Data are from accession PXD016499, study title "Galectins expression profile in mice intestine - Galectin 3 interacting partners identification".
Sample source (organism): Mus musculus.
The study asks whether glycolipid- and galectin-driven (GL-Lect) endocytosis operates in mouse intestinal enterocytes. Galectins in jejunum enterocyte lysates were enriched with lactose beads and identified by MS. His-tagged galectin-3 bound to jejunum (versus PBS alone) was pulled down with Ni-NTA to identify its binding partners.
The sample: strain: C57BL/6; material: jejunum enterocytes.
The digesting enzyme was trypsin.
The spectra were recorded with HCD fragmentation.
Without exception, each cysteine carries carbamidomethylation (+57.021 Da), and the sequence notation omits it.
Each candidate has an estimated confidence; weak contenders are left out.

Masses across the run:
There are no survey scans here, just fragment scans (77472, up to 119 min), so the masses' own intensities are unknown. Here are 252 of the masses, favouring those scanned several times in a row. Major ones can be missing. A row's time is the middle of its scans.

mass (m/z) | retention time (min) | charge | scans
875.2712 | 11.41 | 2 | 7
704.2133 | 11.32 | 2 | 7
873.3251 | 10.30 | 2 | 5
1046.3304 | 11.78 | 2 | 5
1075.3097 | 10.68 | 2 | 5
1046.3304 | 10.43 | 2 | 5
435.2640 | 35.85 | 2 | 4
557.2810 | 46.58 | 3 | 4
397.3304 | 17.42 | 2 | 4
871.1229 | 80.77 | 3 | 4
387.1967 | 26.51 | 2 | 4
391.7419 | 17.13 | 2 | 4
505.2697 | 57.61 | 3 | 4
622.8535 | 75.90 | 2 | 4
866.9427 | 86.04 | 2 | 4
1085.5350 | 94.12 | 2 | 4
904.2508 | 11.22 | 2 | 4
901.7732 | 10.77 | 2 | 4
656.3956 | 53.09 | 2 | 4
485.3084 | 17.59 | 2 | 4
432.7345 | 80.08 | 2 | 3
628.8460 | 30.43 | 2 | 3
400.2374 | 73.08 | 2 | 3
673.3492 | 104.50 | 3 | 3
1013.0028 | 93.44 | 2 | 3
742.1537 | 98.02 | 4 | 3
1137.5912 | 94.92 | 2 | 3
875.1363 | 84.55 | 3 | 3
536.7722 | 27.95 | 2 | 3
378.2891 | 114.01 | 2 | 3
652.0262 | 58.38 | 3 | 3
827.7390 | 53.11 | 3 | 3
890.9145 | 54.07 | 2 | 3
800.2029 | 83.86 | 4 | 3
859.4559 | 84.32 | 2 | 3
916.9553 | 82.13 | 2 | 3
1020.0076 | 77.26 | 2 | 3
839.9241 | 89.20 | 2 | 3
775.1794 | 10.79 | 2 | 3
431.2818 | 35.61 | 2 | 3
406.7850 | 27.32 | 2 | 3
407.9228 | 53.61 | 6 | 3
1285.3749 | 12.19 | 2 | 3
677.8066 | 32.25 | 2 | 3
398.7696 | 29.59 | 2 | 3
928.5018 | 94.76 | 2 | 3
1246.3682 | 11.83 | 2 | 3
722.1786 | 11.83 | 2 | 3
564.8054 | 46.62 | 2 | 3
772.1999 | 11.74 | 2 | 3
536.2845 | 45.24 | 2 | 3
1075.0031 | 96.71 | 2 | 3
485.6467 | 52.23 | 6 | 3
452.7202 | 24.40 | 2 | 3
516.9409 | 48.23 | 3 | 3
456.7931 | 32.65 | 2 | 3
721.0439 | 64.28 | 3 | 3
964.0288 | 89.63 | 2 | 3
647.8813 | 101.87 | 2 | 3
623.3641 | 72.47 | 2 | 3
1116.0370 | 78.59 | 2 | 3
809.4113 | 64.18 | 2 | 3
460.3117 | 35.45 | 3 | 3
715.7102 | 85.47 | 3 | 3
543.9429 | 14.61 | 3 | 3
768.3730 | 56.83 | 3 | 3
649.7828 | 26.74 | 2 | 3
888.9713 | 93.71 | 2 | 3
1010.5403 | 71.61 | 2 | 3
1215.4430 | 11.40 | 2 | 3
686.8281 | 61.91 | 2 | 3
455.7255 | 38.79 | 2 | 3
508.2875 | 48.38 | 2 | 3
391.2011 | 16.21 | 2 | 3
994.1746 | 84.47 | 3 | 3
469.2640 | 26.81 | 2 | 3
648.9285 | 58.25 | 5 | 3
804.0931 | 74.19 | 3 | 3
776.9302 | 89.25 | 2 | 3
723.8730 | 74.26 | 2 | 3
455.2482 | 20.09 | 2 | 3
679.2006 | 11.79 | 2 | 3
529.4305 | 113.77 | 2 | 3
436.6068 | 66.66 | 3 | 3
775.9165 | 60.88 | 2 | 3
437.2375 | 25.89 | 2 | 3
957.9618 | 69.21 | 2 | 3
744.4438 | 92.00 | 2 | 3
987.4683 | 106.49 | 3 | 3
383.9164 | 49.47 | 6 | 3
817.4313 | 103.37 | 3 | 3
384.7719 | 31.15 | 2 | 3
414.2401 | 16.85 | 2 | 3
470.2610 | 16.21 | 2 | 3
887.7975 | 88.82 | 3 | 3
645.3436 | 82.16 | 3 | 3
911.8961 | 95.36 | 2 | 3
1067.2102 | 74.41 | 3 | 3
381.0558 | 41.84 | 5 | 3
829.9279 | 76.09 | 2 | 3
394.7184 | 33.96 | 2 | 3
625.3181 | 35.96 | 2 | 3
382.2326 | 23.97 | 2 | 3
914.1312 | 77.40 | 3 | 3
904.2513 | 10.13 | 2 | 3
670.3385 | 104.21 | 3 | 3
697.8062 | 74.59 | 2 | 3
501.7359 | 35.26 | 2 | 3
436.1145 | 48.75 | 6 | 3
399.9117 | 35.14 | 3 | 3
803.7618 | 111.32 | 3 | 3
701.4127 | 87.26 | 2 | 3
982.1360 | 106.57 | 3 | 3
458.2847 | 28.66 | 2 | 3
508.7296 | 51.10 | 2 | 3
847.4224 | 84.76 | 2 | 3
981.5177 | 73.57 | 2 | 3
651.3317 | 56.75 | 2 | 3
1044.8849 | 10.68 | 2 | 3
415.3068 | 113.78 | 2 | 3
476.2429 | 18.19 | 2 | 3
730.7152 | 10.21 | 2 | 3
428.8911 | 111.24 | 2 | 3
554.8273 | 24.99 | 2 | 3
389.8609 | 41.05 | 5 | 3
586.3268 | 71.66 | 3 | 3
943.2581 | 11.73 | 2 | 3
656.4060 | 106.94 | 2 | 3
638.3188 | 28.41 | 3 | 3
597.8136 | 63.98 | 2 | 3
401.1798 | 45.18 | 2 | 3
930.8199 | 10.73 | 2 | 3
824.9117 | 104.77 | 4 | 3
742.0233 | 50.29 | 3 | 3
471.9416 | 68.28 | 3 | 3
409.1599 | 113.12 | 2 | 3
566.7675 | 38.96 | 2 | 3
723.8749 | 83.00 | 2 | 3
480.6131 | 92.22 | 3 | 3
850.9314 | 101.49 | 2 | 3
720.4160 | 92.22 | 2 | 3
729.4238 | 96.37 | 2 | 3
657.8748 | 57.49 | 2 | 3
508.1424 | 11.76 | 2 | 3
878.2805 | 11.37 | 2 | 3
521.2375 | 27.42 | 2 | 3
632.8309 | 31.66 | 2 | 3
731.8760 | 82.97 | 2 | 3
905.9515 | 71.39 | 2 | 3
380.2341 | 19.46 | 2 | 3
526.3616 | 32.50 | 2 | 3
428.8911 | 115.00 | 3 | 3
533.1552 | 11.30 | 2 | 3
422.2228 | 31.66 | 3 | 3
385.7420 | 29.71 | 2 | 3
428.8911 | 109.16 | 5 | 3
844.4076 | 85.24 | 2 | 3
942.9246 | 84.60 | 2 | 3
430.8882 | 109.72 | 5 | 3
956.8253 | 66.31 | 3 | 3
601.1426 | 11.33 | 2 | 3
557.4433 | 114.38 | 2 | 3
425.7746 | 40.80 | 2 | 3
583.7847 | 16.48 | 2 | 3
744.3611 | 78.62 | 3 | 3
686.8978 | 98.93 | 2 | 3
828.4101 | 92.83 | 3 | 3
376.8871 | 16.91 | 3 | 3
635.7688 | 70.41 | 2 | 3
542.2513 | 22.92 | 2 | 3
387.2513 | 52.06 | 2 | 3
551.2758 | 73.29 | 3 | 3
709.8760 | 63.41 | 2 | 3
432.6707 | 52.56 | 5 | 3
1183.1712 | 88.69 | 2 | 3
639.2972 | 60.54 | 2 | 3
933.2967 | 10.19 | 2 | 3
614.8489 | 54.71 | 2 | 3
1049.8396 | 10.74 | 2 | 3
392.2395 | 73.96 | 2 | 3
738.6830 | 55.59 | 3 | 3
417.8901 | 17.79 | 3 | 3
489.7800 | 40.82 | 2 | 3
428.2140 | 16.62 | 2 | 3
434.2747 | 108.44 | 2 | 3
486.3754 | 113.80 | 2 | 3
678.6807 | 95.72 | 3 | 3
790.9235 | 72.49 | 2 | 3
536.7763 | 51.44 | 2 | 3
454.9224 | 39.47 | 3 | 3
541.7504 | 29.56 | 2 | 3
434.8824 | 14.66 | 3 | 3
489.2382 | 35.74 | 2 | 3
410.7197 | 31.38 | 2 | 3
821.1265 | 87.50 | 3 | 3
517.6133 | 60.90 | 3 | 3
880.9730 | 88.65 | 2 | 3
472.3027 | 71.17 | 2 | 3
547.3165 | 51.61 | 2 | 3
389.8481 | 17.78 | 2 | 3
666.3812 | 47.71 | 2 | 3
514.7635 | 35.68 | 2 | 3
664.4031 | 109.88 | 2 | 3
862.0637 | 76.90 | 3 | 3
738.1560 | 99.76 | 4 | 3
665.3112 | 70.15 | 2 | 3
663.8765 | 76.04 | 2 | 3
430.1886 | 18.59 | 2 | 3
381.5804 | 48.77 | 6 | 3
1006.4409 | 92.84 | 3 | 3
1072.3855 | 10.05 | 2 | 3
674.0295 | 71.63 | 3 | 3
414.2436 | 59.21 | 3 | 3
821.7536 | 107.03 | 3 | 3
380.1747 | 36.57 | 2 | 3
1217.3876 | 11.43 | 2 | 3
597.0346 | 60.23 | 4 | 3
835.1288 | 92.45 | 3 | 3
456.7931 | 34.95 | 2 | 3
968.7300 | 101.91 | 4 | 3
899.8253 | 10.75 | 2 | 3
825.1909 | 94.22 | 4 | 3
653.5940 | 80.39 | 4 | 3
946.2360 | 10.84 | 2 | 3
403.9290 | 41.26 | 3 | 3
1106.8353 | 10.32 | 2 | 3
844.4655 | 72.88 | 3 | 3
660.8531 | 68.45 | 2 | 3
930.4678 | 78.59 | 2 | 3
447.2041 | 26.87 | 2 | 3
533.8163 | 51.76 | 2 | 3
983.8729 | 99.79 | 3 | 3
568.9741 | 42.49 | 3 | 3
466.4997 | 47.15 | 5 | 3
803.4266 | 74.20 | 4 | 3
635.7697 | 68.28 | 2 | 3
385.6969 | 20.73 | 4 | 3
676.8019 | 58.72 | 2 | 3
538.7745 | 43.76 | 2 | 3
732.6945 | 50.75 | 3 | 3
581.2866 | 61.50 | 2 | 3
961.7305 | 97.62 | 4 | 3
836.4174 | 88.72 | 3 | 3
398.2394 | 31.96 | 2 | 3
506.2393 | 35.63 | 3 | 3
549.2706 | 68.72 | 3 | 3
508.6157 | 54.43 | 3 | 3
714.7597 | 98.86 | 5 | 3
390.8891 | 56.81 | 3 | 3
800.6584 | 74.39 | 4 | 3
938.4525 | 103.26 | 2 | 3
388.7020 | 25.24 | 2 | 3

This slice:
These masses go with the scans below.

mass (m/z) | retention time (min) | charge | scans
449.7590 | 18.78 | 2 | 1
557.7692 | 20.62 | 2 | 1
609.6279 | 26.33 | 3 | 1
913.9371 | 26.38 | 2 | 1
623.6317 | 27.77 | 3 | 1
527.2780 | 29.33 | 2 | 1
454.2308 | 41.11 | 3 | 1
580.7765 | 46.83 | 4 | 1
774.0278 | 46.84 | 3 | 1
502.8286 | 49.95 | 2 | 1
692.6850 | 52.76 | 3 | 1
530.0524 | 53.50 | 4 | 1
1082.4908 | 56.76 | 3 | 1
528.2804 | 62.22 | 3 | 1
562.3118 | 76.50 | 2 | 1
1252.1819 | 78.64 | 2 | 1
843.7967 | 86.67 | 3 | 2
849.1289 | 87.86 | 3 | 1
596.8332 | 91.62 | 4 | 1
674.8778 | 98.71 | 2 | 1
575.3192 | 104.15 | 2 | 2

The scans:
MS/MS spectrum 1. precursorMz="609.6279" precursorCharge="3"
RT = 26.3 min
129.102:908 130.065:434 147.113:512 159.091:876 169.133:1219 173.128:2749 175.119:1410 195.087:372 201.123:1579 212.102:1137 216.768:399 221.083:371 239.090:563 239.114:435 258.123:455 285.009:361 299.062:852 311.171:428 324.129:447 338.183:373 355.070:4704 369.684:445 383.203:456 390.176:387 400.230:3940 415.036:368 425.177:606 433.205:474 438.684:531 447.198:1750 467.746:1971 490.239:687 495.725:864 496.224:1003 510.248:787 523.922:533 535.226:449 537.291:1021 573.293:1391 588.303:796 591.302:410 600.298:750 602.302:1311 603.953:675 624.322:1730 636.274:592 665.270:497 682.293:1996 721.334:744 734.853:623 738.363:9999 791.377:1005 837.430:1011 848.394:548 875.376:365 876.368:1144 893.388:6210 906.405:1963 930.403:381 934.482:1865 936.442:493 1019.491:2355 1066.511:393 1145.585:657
Top candidate: WATHGEPNPVNSHPQR (very strong, 99%)
Peaks accounted for: 738.363 (y6+); 893.388 (b8+); 400.230 (y3+); 682.293 (b6+); 467.746 (y8++); 934.482 (y8+); 447.198 (b8++); 624.322 (y5+); 175.119 (y1+); 573.293 (y10++); 876.368 (b8-NH3+); 212.102 (int(PN)); 537.291 (y4+); 837.430 (y7+); 496.224 (b4+); 159.091 (imm W); 495.725 (b9++); 721.334 (y6-NH3+); 490.239 (y13+++); 603.953 (prec-NH3+++); 1145.585 (y10+); 734.853 (y13++); 425.177 (int(THGE)); 523.922 (y14+++); 438.684 (b8-NH3++); 383.203 (y3-NH3+); 258.123 (b2+); 324.129 (int(HGE)); 369.684 (y6++); 239.114 (int(TH)); 311.171 (int(NPV)); 390.176 (b7++); 195.087 (int(HG)); 875.376 (b8-H2O+)

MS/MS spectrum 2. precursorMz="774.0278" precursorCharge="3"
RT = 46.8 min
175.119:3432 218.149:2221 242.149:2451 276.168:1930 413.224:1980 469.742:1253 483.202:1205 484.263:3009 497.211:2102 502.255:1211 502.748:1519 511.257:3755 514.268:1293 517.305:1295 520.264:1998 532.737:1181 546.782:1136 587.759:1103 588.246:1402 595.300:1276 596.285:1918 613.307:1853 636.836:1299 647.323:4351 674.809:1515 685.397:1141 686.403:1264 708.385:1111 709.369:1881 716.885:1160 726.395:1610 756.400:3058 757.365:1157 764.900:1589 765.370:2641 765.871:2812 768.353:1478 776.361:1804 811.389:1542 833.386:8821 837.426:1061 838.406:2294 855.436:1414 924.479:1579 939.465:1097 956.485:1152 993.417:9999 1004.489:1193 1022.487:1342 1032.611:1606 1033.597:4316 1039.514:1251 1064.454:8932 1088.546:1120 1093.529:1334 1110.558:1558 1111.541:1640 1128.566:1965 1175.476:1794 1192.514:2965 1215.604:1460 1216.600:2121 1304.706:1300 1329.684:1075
Top candidate: QFSHLIETTAQACGEYAHTR (very strong, 99%)
Peaks accounted for: 993.417 (y8+); 1064.454 (y9+); 833.386 (y7+); 647.323 (y5+); 175.119 (y1+); 484.263 (y4+); 1192.514 (y10+); 838.406 (b7-NH3+); 497.211 (y8++); 520.264 (b9-H2O++); 413.224 (y3+); 1128.566 (b10+); 276.168 (y2+); 596.285 (b5-NH3+); 709.369 (b6-NH3+); 613.307 (b5+); 776.361 (y6+); 1175.476 (y10-NH3+); 1111.541 (b10-NH3+); 726.395 (b6+); 1110.558 (b10-H2O+); 768.353 (prec-NH3+++); 855.436 (b7+); 588.246 (y10-NH3++); 595.300 (b5-H2O+); 469.742 (b8-H2O++); 1039.514 (b9-H2O+); 483.202 (b4-NH3+); 532.737 (y9++); 956.485 (b8+); 708.385 (b6-H2O+); 587.759 (y10-H2O++); 939.465 (b8-NH3+); 837.426 (b7-H2O+)

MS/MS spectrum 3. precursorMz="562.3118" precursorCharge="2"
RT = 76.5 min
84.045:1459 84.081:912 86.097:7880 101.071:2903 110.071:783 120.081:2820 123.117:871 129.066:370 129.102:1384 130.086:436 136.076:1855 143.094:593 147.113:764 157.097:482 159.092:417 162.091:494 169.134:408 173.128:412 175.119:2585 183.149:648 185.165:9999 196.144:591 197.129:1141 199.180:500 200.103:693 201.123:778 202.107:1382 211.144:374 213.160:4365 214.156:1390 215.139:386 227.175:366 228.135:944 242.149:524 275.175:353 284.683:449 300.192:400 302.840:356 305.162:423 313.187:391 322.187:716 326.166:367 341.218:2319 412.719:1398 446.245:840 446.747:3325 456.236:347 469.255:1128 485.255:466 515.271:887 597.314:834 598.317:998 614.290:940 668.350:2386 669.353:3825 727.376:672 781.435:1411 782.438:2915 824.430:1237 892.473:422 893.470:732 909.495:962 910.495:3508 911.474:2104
Top candidate: VLSPLEYFR (very strong, 99%)
Peaks accounted for: 185.165 (a2+); 86.097 (imm L/I); 213.160 (b2+); 120.081 (imm F); 175.119 (y1+); 136.076 (imm Y); 84.045 (imm E-H2O); 412.719 (y6++); 824.430 (y6+); 614.290 (y4+); 201.123 (int(LS)); 322.187 (y2+); 727.376 (y5+); 183.149 (int(PL-CO)); 485.255 (y3+); 305.162 (y2-NH3+); 173.128 (int(LS-CO)); 300.192 (b3+); 211.144 (int(PL)); 456.236 (y7++)
Probable co-eluting peptide: LVQIAQFFR, charge 2, m/z 561.33; its peaks: 341.218 (b3+); 469.255 (y3+); 597.314 (y4+); 668.350 (y5+); 781.435 (y6+); 909.495 (y7+)

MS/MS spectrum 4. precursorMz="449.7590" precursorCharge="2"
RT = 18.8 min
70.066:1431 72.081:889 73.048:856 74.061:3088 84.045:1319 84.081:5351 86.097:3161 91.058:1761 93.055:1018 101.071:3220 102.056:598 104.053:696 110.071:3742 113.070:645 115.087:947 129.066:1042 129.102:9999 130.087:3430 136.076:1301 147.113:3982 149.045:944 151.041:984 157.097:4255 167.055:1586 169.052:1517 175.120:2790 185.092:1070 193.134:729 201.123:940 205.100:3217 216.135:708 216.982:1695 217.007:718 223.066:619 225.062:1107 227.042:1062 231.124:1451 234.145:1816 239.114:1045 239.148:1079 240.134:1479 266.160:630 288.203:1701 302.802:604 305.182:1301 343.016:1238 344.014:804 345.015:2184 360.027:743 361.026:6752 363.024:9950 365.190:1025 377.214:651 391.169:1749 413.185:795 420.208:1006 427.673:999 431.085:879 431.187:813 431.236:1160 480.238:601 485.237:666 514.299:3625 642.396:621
Top candidate: GAQKPELR (strong, 95%)
Peaks accounted for: 84.081 (imm K-NH3); 514.299 (y4+); 101.071 (a2+); 86.097 (imm L/I); 175.120 (y1+); 288.203 (y2+); 70.066 (imm P); 84.045 (imm E-H2O); 239.114 (b3-H2O+); 129.066 (b2+); 377.214 (y6-NH3++); 642.396 (y5+); 102.056 (imm E)

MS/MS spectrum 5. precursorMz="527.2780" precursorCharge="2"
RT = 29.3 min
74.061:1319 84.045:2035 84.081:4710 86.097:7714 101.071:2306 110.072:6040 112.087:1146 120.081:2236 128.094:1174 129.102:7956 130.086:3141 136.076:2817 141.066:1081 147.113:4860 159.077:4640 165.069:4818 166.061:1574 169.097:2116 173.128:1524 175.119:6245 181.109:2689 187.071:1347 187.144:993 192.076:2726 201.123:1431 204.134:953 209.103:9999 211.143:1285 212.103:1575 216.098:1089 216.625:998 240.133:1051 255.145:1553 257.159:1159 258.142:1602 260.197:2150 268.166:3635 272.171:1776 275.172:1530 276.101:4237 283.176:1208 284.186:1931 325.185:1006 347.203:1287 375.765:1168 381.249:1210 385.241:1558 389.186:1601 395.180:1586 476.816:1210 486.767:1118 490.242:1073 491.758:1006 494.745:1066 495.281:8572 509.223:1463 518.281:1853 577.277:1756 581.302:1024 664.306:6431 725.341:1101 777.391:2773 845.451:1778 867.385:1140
Top candidate: AHWVDAVQK (very strong, 99%)
Peaks accounted for: 209.103 (b2+); 129.102 (y1-H2O+); 110.072 (imm H); 147.113 (y1+); 84.081 (imm K-NH3); 130.086 (y1-NH3+); 181.109 (a2+); 101.071 (imm Q); 84.045 (imm Q-NH3); 845.451 (y7+); 258.142 (y2-NH3+); 395.180 (b3+); 275.172 (y2+); 257.159 (y2-H2O+); 491.758 (y8++)

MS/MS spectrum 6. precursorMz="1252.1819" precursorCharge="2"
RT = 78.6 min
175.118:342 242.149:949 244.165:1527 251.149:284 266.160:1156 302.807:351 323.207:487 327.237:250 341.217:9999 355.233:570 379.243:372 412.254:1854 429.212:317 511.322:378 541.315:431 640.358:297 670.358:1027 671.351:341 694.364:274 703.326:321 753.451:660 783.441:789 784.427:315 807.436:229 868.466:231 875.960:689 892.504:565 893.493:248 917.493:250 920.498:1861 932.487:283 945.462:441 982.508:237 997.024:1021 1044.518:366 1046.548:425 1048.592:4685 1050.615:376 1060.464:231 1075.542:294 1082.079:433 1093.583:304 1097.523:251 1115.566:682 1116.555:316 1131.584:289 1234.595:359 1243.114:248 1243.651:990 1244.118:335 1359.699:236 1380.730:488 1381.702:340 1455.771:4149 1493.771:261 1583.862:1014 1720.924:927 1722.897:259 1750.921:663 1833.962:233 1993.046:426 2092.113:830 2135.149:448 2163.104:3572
Top candidate: AAVLWELHKPFTIEDIEVAPPK (very strong, 99%)
Peaks accounted for: 341.217 (y3+); 1048.592 (b9+); 1455.771 (y13+); 920.498 (b8+); 412.254 (y4+); 244.165 (y2+); 266.160 (int(HK)); 670.358 (b6+); 997.024 (b17++); 1583.862 (y14+); 1243.651 (prec-NH3++); 242.149 (b3+); 1720.924 (y15+); 2092.113 (b18+); 783.441 (b7+); 875.960 (b15++); 1750.921 (b15+); 753.451 (y7+); 355.233 (b4+); 892.504 (a8+); 323.207 (y3-H2O+); 1082.079 (b19++); 541.315 (b5+); 1993.046 (b17+); 1046.548 (b18++); 511.322 (y5+); 379.243 (int(LHK)); 671.351 (y12-NH3++); 703.326 (int(PFTIED)); 429.212 (int(LWE)); 1093.583 (y10-NH3+); 640.358 (y6+); 251.149 (int(LH)); 327.237 (a4+); 868.466 (y8+)

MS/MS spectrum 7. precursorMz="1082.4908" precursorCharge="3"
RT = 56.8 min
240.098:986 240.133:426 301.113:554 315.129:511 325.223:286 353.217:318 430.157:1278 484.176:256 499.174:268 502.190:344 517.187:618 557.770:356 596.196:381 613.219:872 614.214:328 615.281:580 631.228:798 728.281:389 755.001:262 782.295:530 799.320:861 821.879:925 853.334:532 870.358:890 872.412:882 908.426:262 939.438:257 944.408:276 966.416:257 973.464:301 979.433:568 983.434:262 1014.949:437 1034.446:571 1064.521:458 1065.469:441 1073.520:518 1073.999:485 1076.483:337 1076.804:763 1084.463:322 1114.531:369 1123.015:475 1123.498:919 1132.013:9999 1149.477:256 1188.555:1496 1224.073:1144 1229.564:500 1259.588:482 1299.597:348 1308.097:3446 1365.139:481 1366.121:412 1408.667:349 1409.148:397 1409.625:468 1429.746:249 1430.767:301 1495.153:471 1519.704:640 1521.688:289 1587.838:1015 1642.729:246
Top candidate: [Acetyl]-SQGDSNPAAIPHAAEDIQGDDRWMSQHNR (strong, 90%)
Peaks accounted for: 1132.013 (y19++); 1308.097 (y23++); 1188.555 (y20++); 430.157 (b4+); 1224.073 (y21++); 240.098 (b2-H2O+); 821.879 (y13++); 1123.498 (y19-NH3++); 870.358 (b9+); 613.219 (b6-H2O+); 799.320 (b8+); 631.228 (b6+); 1076.804 (prec-NH3+++); 517.187 (b5+); 615.281 (y9++); 979.433 (y16++); 301.113 (int(QGD)); 853.334 (b9-NH3+); 782.295 (b8-NH3+); 315.129 (b3+); 1229.564 (y9+); 1259.588 (y22++); 1365.139 (y24++); 1123.015 (y19-H2O++); 1014.949 (y17++); 240.133 (int(PAA)); 728.281 (b7+); 1114.531 (y8+); 557.770 (y8++); 1408.667 (y25++); 1299.597 (y23-NH3++); 1076.483 (prec-H2O+++); 614.214 (b6-NH3+); 353.217 (int(PAAI)); 499.174 (b5-H2O+); 983.434 (b10+); 966.416 (b10-NH3+); 1642.729 (y13+)

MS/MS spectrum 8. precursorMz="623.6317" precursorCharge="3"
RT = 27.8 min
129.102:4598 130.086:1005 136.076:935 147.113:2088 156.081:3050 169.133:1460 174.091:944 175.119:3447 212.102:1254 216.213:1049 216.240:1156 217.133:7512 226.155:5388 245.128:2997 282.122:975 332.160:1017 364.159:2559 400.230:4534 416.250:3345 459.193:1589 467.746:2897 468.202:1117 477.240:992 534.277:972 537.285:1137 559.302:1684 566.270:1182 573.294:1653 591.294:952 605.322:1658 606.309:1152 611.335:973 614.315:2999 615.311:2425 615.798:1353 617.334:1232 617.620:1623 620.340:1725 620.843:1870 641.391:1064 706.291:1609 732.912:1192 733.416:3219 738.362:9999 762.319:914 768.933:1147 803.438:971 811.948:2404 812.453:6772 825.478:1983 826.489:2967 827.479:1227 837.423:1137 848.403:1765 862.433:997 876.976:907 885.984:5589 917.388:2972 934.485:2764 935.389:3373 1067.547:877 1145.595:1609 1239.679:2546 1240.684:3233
Top candidate: [Acetyl]-WATHGEPNPVNSHPQR (weak, 40%); another sequence or form (weak, 60%)
Peaks accounted for: 738.362 (y6+); 400.230 (y3+); 175.119 (y1+); 935.389 (b8+); 917.388 (b8-H2O+); 467.746 (y8++); 934.485 (y8+); 573.294 (y10++); 617.620 (prec-H2O+++); 706.291 (b6-H2O+); 1145.595 (y10+); 459.193 (b8-H2O++); 566.270 (b10++); 606.309 (y5-H2O+); 537.285 (y4+); 837.423 (y7+); 468.202 (b8++); 282.122 (b2-H2O+)

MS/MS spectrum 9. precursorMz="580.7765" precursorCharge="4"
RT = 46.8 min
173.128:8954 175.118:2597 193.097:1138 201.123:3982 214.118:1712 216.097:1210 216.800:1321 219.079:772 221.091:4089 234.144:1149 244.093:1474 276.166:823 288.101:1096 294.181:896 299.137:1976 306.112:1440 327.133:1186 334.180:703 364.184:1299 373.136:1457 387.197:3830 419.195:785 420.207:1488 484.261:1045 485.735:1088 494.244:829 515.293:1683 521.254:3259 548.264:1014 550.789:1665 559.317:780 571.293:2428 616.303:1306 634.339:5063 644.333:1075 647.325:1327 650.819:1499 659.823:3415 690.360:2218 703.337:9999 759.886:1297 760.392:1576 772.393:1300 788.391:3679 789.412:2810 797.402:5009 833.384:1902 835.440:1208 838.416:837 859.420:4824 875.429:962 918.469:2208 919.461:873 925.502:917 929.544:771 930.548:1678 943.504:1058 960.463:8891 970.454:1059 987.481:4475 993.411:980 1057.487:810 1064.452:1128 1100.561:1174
Same neutral mass as scan 2, in a different charge state and at about the same time. Recurring here: that scan's y1+, y2+, y4+, y5+, y7+, y8+ and y9+.
Top candidate: QFSHLIETTAQACGEYAHTR (strong, 90%)
Peaks accounted for: 175.118 (y1+); 833.384 (y7+); 647.325 (y5+); 1064.452 (y9+); 970.454 (y17-H2O++); 484.261 (y4+); 993.411 (y8+); 276.166 (y2+)
Probable co-eluting peptide: YGISSMIQSQEKPDR, charge 3, m/z 580.29; its peaks: 221.091 (b2+); 387.197 (y3+); 515.293 (y4+); 644.333 (y5+); 772.393 (y6+); 859.420 (y7+); 987.481 (y8+); 1100.561 (y9+)

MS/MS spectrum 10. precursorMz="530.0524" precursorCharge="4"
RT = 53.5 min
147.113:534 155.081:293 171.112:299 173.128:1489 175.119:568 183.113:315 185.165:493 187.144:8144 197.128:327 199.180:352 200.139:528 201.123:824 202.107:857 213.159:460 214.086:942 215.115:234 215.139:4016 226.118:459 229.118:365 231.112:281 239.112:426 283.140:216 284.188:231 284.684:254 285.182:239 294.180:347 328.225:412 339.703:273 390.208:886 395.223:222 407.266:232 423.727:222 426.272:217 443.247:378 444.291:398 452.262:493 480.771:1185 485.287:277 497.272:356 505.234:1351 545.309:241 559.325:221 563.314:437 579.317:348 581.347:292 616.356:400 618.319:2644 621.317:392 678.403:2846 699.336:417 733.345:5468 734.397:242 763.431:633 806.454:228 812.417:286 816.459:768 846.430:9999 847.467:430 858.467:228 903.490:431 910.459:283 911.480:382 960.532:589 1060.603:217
Top candidate: SIAKYPVGIEVGPQPHGVLR (very strong, 99%)
Peaks accounted for: 678.403 (y6+); 173.128 (a2+); 480.771 (y9++); 201.123 (b2+); 816.459 (b8+); 960.532 (y9+); 175.119 (y1+); 452.262 (y8++); 563.314 (b5+); 444.291 (y4+); 183.113 (b2-H2O+); 581.347 (y5+); 339.703 (y6++); 545.309 (b5-H2O+); 806.454 (y7+); 395.223 (y7-NH3++)
Probable co-eluting peptide: TLLDIDNTR, charge 2, m/z 530.79; its peaks: 215.139 (b2+); 390.208 (y3+); 443.247 (b4+); 505.234 (y4+); 618.319 (y5+); 733.345 (y6+); 846.430 (y7+)

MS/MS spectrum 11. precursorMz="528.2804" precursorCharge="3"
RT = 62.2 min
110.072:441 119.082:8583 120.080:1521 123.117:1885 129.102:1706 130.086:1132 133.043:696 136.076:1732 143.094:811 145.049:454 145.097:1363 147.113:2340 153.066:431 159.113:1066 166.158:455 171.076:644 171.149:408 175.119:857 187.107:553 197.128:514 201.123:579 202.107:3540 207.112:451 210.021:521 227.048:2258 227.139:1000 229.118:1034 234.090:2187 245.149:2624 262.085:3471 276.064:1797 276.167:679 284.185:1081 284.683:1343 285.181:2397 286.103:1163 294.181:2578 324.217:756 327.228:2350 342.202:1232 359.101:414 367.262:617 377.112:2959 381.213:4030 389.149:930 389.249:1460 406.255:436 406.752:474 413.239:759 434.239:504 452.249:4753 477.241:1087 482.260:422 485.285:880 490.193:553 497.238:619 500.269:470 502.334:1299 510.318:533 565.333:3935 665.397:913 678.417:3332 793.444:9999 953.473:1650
Top candidate: SVIGM[Oxidation]GTGAGAYILTR (strong, 90%)
Peaks accounted for: 136.076 (imm Y); 389.249 (y3+); 502.334 (y4+); 159.113 (a2+); 665.397 (y5+); 175.119 (y1+); 276.167 (y2+); 187.107 (b2+)
Probable co-eluting peptide: TCDLLASFK, charge 2, m/z 527.77; its peaks: 147.113 (y1+); 262.085 (b2+); 294.181 (y2+); 377.112 (b3+); 381.213 (y3+); 452.249 (y4+); 490.193 (b4+); 565.333 (y5+); 678.417 (y6+); 793.444 (y7+); 953.473 (y8+)

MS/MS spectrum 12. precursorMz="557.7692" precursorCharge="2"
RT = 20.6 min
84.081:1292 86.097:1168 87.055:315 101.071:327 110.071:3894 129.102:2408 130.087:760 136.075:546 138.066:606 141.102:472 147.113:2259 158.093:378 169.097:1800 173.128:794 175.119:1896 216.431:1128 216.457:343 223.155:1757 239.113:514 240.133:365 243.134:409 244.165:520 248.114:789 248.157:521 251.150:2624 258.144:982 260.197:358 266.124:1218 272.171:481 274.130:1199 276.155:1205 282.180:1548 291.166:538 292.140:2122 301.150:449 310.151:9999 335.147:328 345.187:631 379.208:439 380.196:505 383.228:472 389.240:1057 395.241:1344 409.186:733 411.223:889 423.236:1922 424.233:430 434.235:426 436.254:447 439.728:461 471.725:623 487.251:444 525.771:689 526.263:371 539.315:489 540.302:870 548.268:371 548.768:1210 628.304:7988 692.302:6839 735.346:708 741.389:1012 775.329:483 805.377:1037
Top candidate: ATHLPADSM[Oxidation]R (very strong, 98%)
Peaks accounted for: 310.151 (b3+); 628.304 (y6-CH4SO+); 692.302 (y6+); 110.071 (imm H); 292.140 (b3-H2O+); 423.236 (b4+); 175.119 (y1+); 282.180 (int(LPA)); 395.241 (a4+); 548.768 (prec-H2O++); 86.097 (imm L/I); 805.377 (y7+); 741.389 (y7-CH4SO+); 409.186 (y3+); 525.771 (prec-CH4SO++); 345.187 (y3-CH4SO+); 471.725 (y8++); 439.728 (y8-CH4SO++); 158.093 (y1-NH3+)

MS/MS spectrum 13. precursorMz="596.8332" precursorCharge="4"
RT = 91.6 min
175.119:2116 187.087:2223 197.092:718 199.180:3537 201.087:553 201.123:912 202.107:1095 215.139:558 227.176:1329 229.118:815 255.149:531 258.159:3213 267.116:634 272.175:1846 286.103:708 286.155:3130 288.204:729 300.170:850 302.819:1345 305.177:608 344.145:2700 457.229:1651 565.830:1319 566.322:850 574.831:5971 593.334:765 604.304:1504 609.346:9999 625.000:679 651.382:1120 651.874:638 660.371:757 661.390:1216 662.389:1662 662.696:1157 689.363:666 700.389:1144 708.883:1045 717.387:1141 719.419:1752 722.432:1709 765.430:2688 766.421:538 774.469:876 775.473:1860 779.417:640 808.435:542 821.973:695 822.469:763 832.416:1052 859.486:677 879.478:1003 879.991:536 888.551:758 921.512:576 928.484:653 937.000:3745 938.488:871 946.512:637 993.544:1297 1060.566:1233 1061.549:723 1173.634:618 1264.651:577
Top candidate: VWLIDDILDKINSHLPSHIR (very strong, 99%)
Peaks accounted for: 609.346 (y5+); 937.000 (b16++); 199.180 (int(LI-CO)); 258.159 (a2+); 286.155 (b2+); 344.145 (int(IDD)); 765.430 (y13++); 175.119 (y1+); 272.175 (int(WL-CO)); 722.432 (y6+); 457.229 (int(LIDD)); 227.176 (int(LI)); 993.544 (y17++); 1060.566 (y9+); 662.696 (y17+++); 700.389 (y18+++); 651.382 (y11++); 708.883 (y12++); 879.478 (y15++); 201.123 (int(ID-CO)); 300.170 (int(WL)); 229.118 (int(ID)); 822.469 (y14++ iso1); 288.204 (y2+); 821.973 (y14++); 625.000 (y16+++); 859.486 (y7+); 928.484 (b16-NH3++); 946.512 (y8+); 1173.634 (y10+); 305.177 (y5++)

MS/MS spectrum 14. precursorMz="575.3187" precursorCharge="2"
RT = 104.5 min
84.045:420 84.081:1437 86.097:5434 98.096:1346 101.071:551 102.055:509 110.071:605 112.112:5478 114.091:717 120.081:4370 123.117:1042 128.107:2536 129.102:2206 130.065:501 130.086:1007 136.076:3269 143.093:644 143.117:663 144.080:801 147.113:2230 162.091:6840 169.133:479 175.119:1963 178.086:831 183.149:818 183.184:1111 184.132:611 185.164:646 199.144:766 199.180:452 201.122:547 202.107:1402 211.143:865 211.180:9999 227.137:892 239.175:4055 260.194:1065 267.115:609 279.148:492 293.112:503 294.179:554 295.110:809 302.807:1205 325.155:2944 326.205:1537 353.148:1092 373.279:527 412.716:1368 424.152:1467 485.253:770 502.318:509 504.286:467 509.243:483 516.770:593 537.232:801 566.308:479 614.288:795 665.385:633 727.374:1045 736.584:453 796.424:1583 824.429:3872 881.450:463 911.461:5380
Against scan 3, the neutral mass is about 26.01 Da heavier. The peaks in common include that scan's y1+, y3+, y4+, y5+, y6+ and y6++. Shifted by that mass: scan 3's b2+ to 239.175, b3+ to 326.205.
Top candidate: [Delta:H(2)C(2)]-VLSPLEYFR (moderate, 75%); another sequence or form (very weak, 25%)
Peaks accounted for: 211.180 (a2+); 86.097 (imm L/I); 911.461 (y7+); 120.081 (imm F); 239.175 (b2+); 824.429 (y6+); 136.076 (imm Y); 175.119 (y1+); 326.205 (b3+); 412.716 (y6++); 98.096 (a1+); 727.374 (y5+); 211.143 (int(PL)); 183.149 (int(PL-CO)); 614.288 (y4+); 485.253 (y3+); 665.385 (b6+); 201.122 (int(LS)); 102.055 (imm E); 293.112 (int(EY)); 566.308 (prec-H2O++); 84.045 (imm E-H2O)

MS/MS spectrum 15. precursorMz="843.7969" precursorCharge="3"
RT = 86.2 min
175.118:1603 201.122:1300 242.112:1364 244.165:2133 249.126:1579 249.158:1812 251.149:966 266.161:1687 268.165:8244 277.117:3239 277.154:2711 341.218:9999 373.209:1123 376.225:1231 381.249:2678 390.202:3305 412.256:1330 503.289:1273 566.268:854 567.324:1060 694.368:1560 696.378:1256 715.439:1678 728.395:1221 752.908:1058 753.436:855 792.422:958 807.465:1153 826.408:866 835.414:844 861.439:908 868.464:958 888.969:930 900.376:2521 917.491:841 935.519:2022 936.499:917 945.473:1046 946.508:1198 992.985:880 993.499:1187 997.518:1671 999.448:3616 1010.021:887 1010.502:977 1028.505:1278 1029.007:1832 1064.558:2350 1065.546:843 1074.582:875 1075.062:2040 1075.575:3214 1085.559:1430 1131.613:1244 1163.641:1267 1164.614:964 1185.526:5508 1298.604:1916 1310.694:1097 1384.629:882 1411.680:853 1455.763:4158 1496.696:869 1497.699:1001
Compared with scan 6, this peptide measures about 26.02 Da heavier. Shared peaks include that scan's y2+, y3+, y4+, y7+, y8+ and y13+. Moved by the same mass: scan 6's b3+ to 268.165, b4+ to 381.249, b5+ to 567.324, b6+ to 696.378, b8+ to 946.508.
Top candidate: [Delta:H(2)C(2)]-AAVLWELHKPFTIEDIEVAPPK (moderate, 80%); another sequence or form (very weak, 20%)
Peaks accounted for: 341.218 (y3+); 268.165 (b3+); 1455.763 (y13+); 381.249 (b4+); 244.165 (y2+); 1075.062 (y18++); 997.518 (y9+); 412.256 (y4+); 696.378 (b6+); 1131.613 (y19++); 728.395 (y13++); 946.508 (b8+); 567.324 (b5+); 868.464 (y8+); 792.422 (y14++); 888.969 (b15++); 936.499 (b16-H2O++); 1010.021 (b17++); 753.436 (y7+); 566.268 (int(WELH)); 917.491 (y16++)

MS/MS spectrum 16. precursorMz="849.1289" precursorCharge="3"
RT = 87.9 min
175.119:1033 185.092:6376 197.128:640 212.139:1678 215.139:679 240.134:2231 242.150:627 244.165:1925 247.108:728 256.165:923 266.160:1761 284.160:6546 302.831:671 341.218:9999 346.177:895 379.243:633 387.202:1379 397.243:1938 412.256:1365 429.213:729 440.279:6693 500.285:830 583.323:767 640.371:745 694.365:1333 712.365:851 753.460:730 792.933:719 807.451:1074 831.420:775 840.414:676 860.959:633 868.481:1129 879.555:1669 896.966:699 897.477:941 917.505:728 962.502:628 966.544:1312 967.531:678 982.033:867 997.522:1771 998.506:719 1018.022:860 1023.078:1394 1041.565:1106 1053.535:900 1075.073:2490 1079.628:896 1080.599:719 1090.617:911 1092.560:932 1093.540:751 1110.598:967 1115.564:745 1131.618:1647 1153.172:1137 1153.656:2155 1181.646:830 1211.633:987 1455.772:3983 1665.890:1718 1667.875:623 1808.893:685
Compared with scan 6, this peptide measures about 42.02 Da heavier. Shared peaks include scan 6's y2+, y3+, y4+, y6+, y7+, y8+ and y13+. Shifted by that mass: that scan's b3+ to 284.160, b4+ to 397.243, b5+ to 583.323, b6+ to 712.365, b8+ to 962.502.
Top candidate: [Acetyl]-AAVLWELHKPFTIEDIEVAPPK (strong, 85%); another sequence or form (very weak, 15%)
Peaks accounted for: 341.218 (y3+); 284.160 (b3+); 185.092 (b2+); 1455.772 (y13+); 1075.073 (y18++); 397.243 (b4+); 244.165 (y2+); 997.522 (y9+); 266.160 (int(HK)); 1131.618 (y19++); 412.256 (y4+); 694.365 (b6-H2O+); 868.481 (y8+); 807.451 (b7-H2O+); 1211.633 (y11+); 1110.598 (y10+); 256.165 (y5++); 1090.617 (b9+); 346.177 (int(PFT)); 982.033 (y17++); 1018.022 (b17++); 712.365 (b6+); 583.323 (b5+); 640.371 (y6+); 753.460 (y7+); 429.213 (int(LWE)); 917.505 (y16++); 896.966 (b15++); 215.139 (int(TI)); 197.128 (int(TI-H2O)); 379.243 (int(LHK)); 860.959 (y15++); 962.502 (b8+)

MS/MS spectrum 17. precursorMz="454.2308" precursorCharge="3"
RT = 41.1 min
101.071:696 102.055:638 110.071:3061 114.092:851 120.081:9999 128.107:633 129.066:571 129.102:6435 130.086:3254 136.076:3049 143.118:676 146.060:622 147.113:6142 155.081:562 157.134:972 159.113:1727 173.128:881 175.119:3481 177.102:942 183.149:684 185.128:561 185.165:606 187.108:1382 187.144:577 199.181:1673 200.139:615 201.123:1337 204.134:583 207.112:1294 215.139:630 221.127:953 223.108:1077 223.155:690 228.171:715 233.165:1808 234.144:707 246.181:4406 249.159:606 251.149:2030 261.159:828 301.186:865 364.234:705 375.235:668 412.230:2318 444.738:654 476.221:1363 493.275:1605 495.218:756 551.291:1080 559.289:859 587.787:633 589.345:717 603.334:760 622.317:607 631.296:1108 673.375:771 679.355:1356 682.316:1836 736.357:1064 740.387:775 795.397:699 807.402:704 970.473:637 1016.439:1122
Top candidate: VSGFTEHIEDVK (very strong, 99%)
Peaks accounted for: 120.081 (imm F); 129.102 (y1-H2O+); 147.113 (y1+); 246.181 (y2+); 130.086 (y1-NH3+); 110.071 (imm H); 159.113 (a2+); 187.108 (b2+); 631.296 (y11++); 559.289 (y9++); 740.387 (y6+); 603.334 (y5+); 495.218 (int(HIED)); 228.171 (y2-H2O+); 102.055 (imm E); 970.473 (y8+); 587.787 (y10++)

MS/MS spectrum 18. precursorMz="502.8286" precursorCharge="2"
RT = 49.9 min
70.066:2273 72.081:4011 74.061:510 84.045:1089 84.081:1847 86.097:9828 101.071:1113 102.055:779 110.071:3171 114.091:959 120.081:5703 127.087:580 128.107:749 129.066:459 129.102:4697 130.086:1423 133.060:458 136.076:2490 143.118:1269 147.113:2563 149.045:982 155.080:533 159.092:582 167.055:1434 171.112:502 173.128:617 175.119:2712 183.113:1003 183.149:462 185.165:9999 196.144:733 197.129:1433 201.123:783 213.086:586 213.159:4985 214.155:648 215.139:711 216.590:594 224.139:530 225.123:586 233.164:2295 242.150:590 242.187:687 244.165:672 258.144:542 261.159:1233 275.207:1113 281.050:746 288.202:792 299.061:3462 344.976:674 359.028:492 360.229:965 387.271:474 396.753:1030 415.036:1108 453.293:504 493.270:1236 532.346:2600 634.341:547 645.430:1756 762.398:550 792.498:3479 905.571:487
Top candidate: VLFLGSLKK (very strong, 99%)
Peaks accounted for: 185.165 (a2+); 86.097 (imm L/I); 120.081 (imm F); 213.159 (b2+); 129.102 (y1-H2O+); 72.081 (imm V); 792.498 (y7+); 532.346 (y5+); 147.113 (y1+); 233.164 (int(LF-CO)); 84.081 (imm K-NH3); 645.430 (y6+); 130.086 (y1-NH3+); 143.118 (int(LG-CO)); 261.159 (int(LF)); 275.207 (y2+); 396.753 (y7++); 183.113 (int(SL-H2O)); 360.229 (b3+); 201.123 (int(SL)); 242.187 (int(LK)); 173.128 (int(SL-CO)); 258.144 (int(LGS)); 453.293 (y8++); 171.112 (int(LG))

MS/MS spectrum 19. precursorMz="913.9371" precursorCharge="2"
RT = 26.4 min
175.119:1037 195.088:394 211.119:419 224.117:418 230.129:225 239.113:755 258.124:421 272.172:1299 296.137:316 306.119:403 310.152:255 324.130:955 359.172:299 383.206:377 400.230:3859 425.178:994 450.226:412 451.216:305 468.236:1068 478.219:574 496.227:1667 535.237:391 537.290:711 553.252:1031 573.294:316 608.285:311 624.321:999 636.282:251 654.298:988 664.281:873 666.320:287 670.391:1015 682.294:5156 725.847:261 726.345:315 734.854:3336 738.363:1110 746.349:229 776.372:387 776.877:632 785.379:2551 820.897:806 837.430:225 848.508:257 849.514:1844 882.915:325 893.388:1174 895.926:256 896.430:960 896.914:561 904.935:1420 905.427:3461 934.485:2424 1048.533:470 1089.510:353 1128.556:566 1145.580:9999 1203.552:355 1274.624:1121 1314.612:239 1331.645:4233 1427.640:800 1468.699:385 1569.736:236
Same neutral mass as scan 1, in a different charge state and at about the same time. Shared peaks include scan 1's y4+, y5+, y6+, y7+, y8+, y10+, y10++ and y13++.
Top candidate: WATHGEPNPVNSHPQR (very strong, 99%)
Peaks accounted for: 1145.580 (y10+); 682.294 (b6+); 1331.645 (y12+); 400.230 (y3+); 905.427 (prec-NH3++); 734.854 (y13++); 785.379 (y14++); 934.485 (y8+); 496.227 (b4+); 904.935 (prec-H2O++); 893.388 (b8+); 1274.624 (y11+); 738.363 (y6+); 468.236 (a4+); 175.119 (y1+); 553.252 (b5+); 624.321 (y5+); 425.178 (int(THGE)); 654.298 (a6+); 324.130 (int(HGE)); 664.281 (b6-H2O+); 820.897 (y15++); 1427.640 (b13+); 239.113 (int(TH)); 537.290 (y4+); 776.877 (y14-H2O++ iso1); 478.219 (b4-H2O+); 1128.556 (y10-NH3+); 1048.533 (y9+); 258.124 (b2+); 211.119 (int(TH-CO)); 306.119 (int(HGE-H2O)); 195.088 (int(HG)); 535.237 (b5-H2O+); 776.372 (y14-H2O++); 1468.699 (y13+); 383.206 (y3-NH3+); 1203.552 (b11+); 1089.510 (b10+); 296.137 (int(THG)); 573.294 (y10++); 726.345 (y13-NH3++); 359.172 (b3+); 666.320 (y12++); 725.847 (y13-H2O++); 310.152 (int(ATH)); 1314.612 (y12-NH3+); 230.129 (a2+); 837.430 (y7+)

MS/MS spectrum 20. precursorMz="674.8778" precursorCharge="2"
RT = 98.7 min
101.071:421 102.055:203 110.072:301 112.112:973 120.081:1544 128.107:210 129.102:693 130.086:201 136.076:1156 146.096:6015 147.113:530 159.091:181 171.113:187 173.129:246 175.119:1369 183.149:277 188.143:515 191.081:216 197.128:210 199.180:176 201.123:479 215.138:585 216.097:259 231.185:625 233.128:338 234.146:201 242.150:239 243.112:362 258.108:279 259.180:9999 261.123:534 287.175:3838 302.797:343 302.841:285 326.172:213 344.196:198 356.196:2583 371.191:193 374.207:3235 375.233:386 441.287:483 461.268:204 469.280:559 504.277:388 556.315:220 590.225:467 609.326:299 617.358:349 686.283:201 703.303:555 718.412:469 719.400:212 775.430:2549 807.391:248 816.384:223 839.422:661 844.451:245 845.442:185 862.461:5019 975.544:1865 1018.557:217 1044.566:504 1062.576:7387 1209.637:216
Top candidate: [Delta:H(2)C(2)]-IFSLSGTLETVR (moderate, 80%); another sequence or form (very weak, 20%)
Peaks accounted for: 259.180 (a2+); 1062.576 (y10+); 862.461 (y8+); 287.175 (b2+); 374.207 (b3+); 356.196 (b3-H2O+); 775.430 (y7+); 975.544 (y9+); 120.081 (imm F); 175.119 (y1+); 112.112 (a1+); 215.138 (int(TL)); 469.280 (b4-H2O+); 1044.566 (y10-H2O+); 201.123 (int(SL)); 718.412 (y6+); 504.277 (y4+); 375.233 (y3+); 617.358 (y5+); 173.129 (int(SL-CO)); 844.451 (y8-H2O+); 556.315 (b5-H2O+); 1209.637 (y11+); 197.128 (int(TL-H2O)); 102.055 (imm E); 845.442 (y8-NH3+)

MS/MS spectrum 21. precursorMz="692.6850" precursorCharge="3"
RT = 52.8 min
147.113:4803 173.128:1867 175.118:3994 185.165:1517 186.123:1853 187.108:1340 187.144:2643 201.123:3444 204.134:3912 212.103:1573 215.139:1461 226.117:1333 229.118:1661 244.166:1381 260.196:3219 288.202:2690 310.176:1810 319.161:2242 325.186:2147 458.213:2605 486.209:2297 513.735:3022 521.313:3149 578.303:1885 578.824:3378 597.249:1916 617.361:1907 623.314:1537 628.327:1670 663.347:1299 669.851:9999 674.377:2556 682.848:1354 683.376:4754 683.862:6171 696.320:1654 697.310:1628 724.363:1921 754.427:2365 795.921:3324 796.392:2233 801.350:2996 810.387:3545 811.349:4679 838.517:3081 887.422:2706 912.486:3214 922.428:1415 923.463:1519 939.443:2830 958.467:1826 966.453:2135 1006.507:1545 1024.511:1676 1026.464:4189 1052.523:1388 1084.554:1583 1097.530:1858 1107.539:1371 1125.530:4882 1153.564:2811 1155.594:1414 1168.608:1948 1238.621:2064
Top candidate: YGQHPNIITLKDVYDDGK (very strong, 99%)
Peaks accounted for: 147.113 (y1+); 811.349 (y7+); 204.134 (y2+); 810.387 (b7+); 795.921 (y14++); 939.443 (y8+); 1153.564 (y10+); 458.213 (a4+); 486.209 (b4+); 319.161 (y3+); 325.186 (int(PNI)); 597.249 (y5+); 186.123 (y2-H2O+); 1024.511 (b9+); 696.320 (y6+); 697.310 (b6+); 1006.507 (b9-H2O+); 923.463 (b8+); 1052.523 (y9+); 187.108 (y2-NH3+)

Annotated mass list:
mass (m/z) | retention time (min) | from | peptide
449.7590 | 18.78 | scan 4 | GAQKPELR
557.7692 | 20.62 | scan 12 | ATHLPADSM[Oxidation]R
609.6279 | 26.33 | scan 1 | WATHGEPNPVNSHPQR
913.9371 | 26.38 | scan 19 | WATHGEPNPVNSHPQR
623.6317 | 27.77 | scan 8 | [Acetyl]-WATHGEPNPVNSHPQR (only a guess)
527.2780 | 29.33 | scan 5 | AHWVDAVQK
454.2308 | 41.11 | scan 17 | VSGFTEHIEDVK
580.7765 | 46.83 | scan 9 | QFSHLIETTAQACGEYAHTR
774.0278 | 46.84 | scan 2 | QFSHLIETTAQACGEYAHTR
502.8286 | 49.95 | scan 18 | VLFLGSLKK
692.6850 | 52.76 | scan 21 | YGQHPNIITLKDVYDDGK
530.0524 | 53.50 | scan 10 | SIAKYPVGIEVGPQPHGVLR
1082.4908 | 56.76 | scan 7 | [Acetyl]-SQGDSNPAAIPHAAEDIQGDDRWMSQHNR
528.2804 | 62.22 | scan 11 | SVIGM[Oxidation]GTGAGAYILTR
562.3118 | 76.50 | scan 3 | VLSPLEYFR
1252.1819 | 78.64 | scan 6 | AAVLWELHKPFTIEDIEVAPPK
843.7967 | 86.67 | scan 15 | [Delta:H(2)C(2)]-AAVLWELHKPFTIEDIEVAPPK (uncertain)
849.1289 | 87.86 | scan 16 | [Acetyl]-AAVLWELHKPFTIEDIEVAPPK
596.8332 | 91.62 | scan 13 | VWLIDDILDKINSHLPSHIR
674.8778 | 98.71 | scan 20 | [Delta:H(2)C(2)]-IFSLSGTLETVR (uncertain)
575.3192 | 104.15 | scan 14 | [Delta:H(2)C(2)]-VLSPLEYFR (uncertain)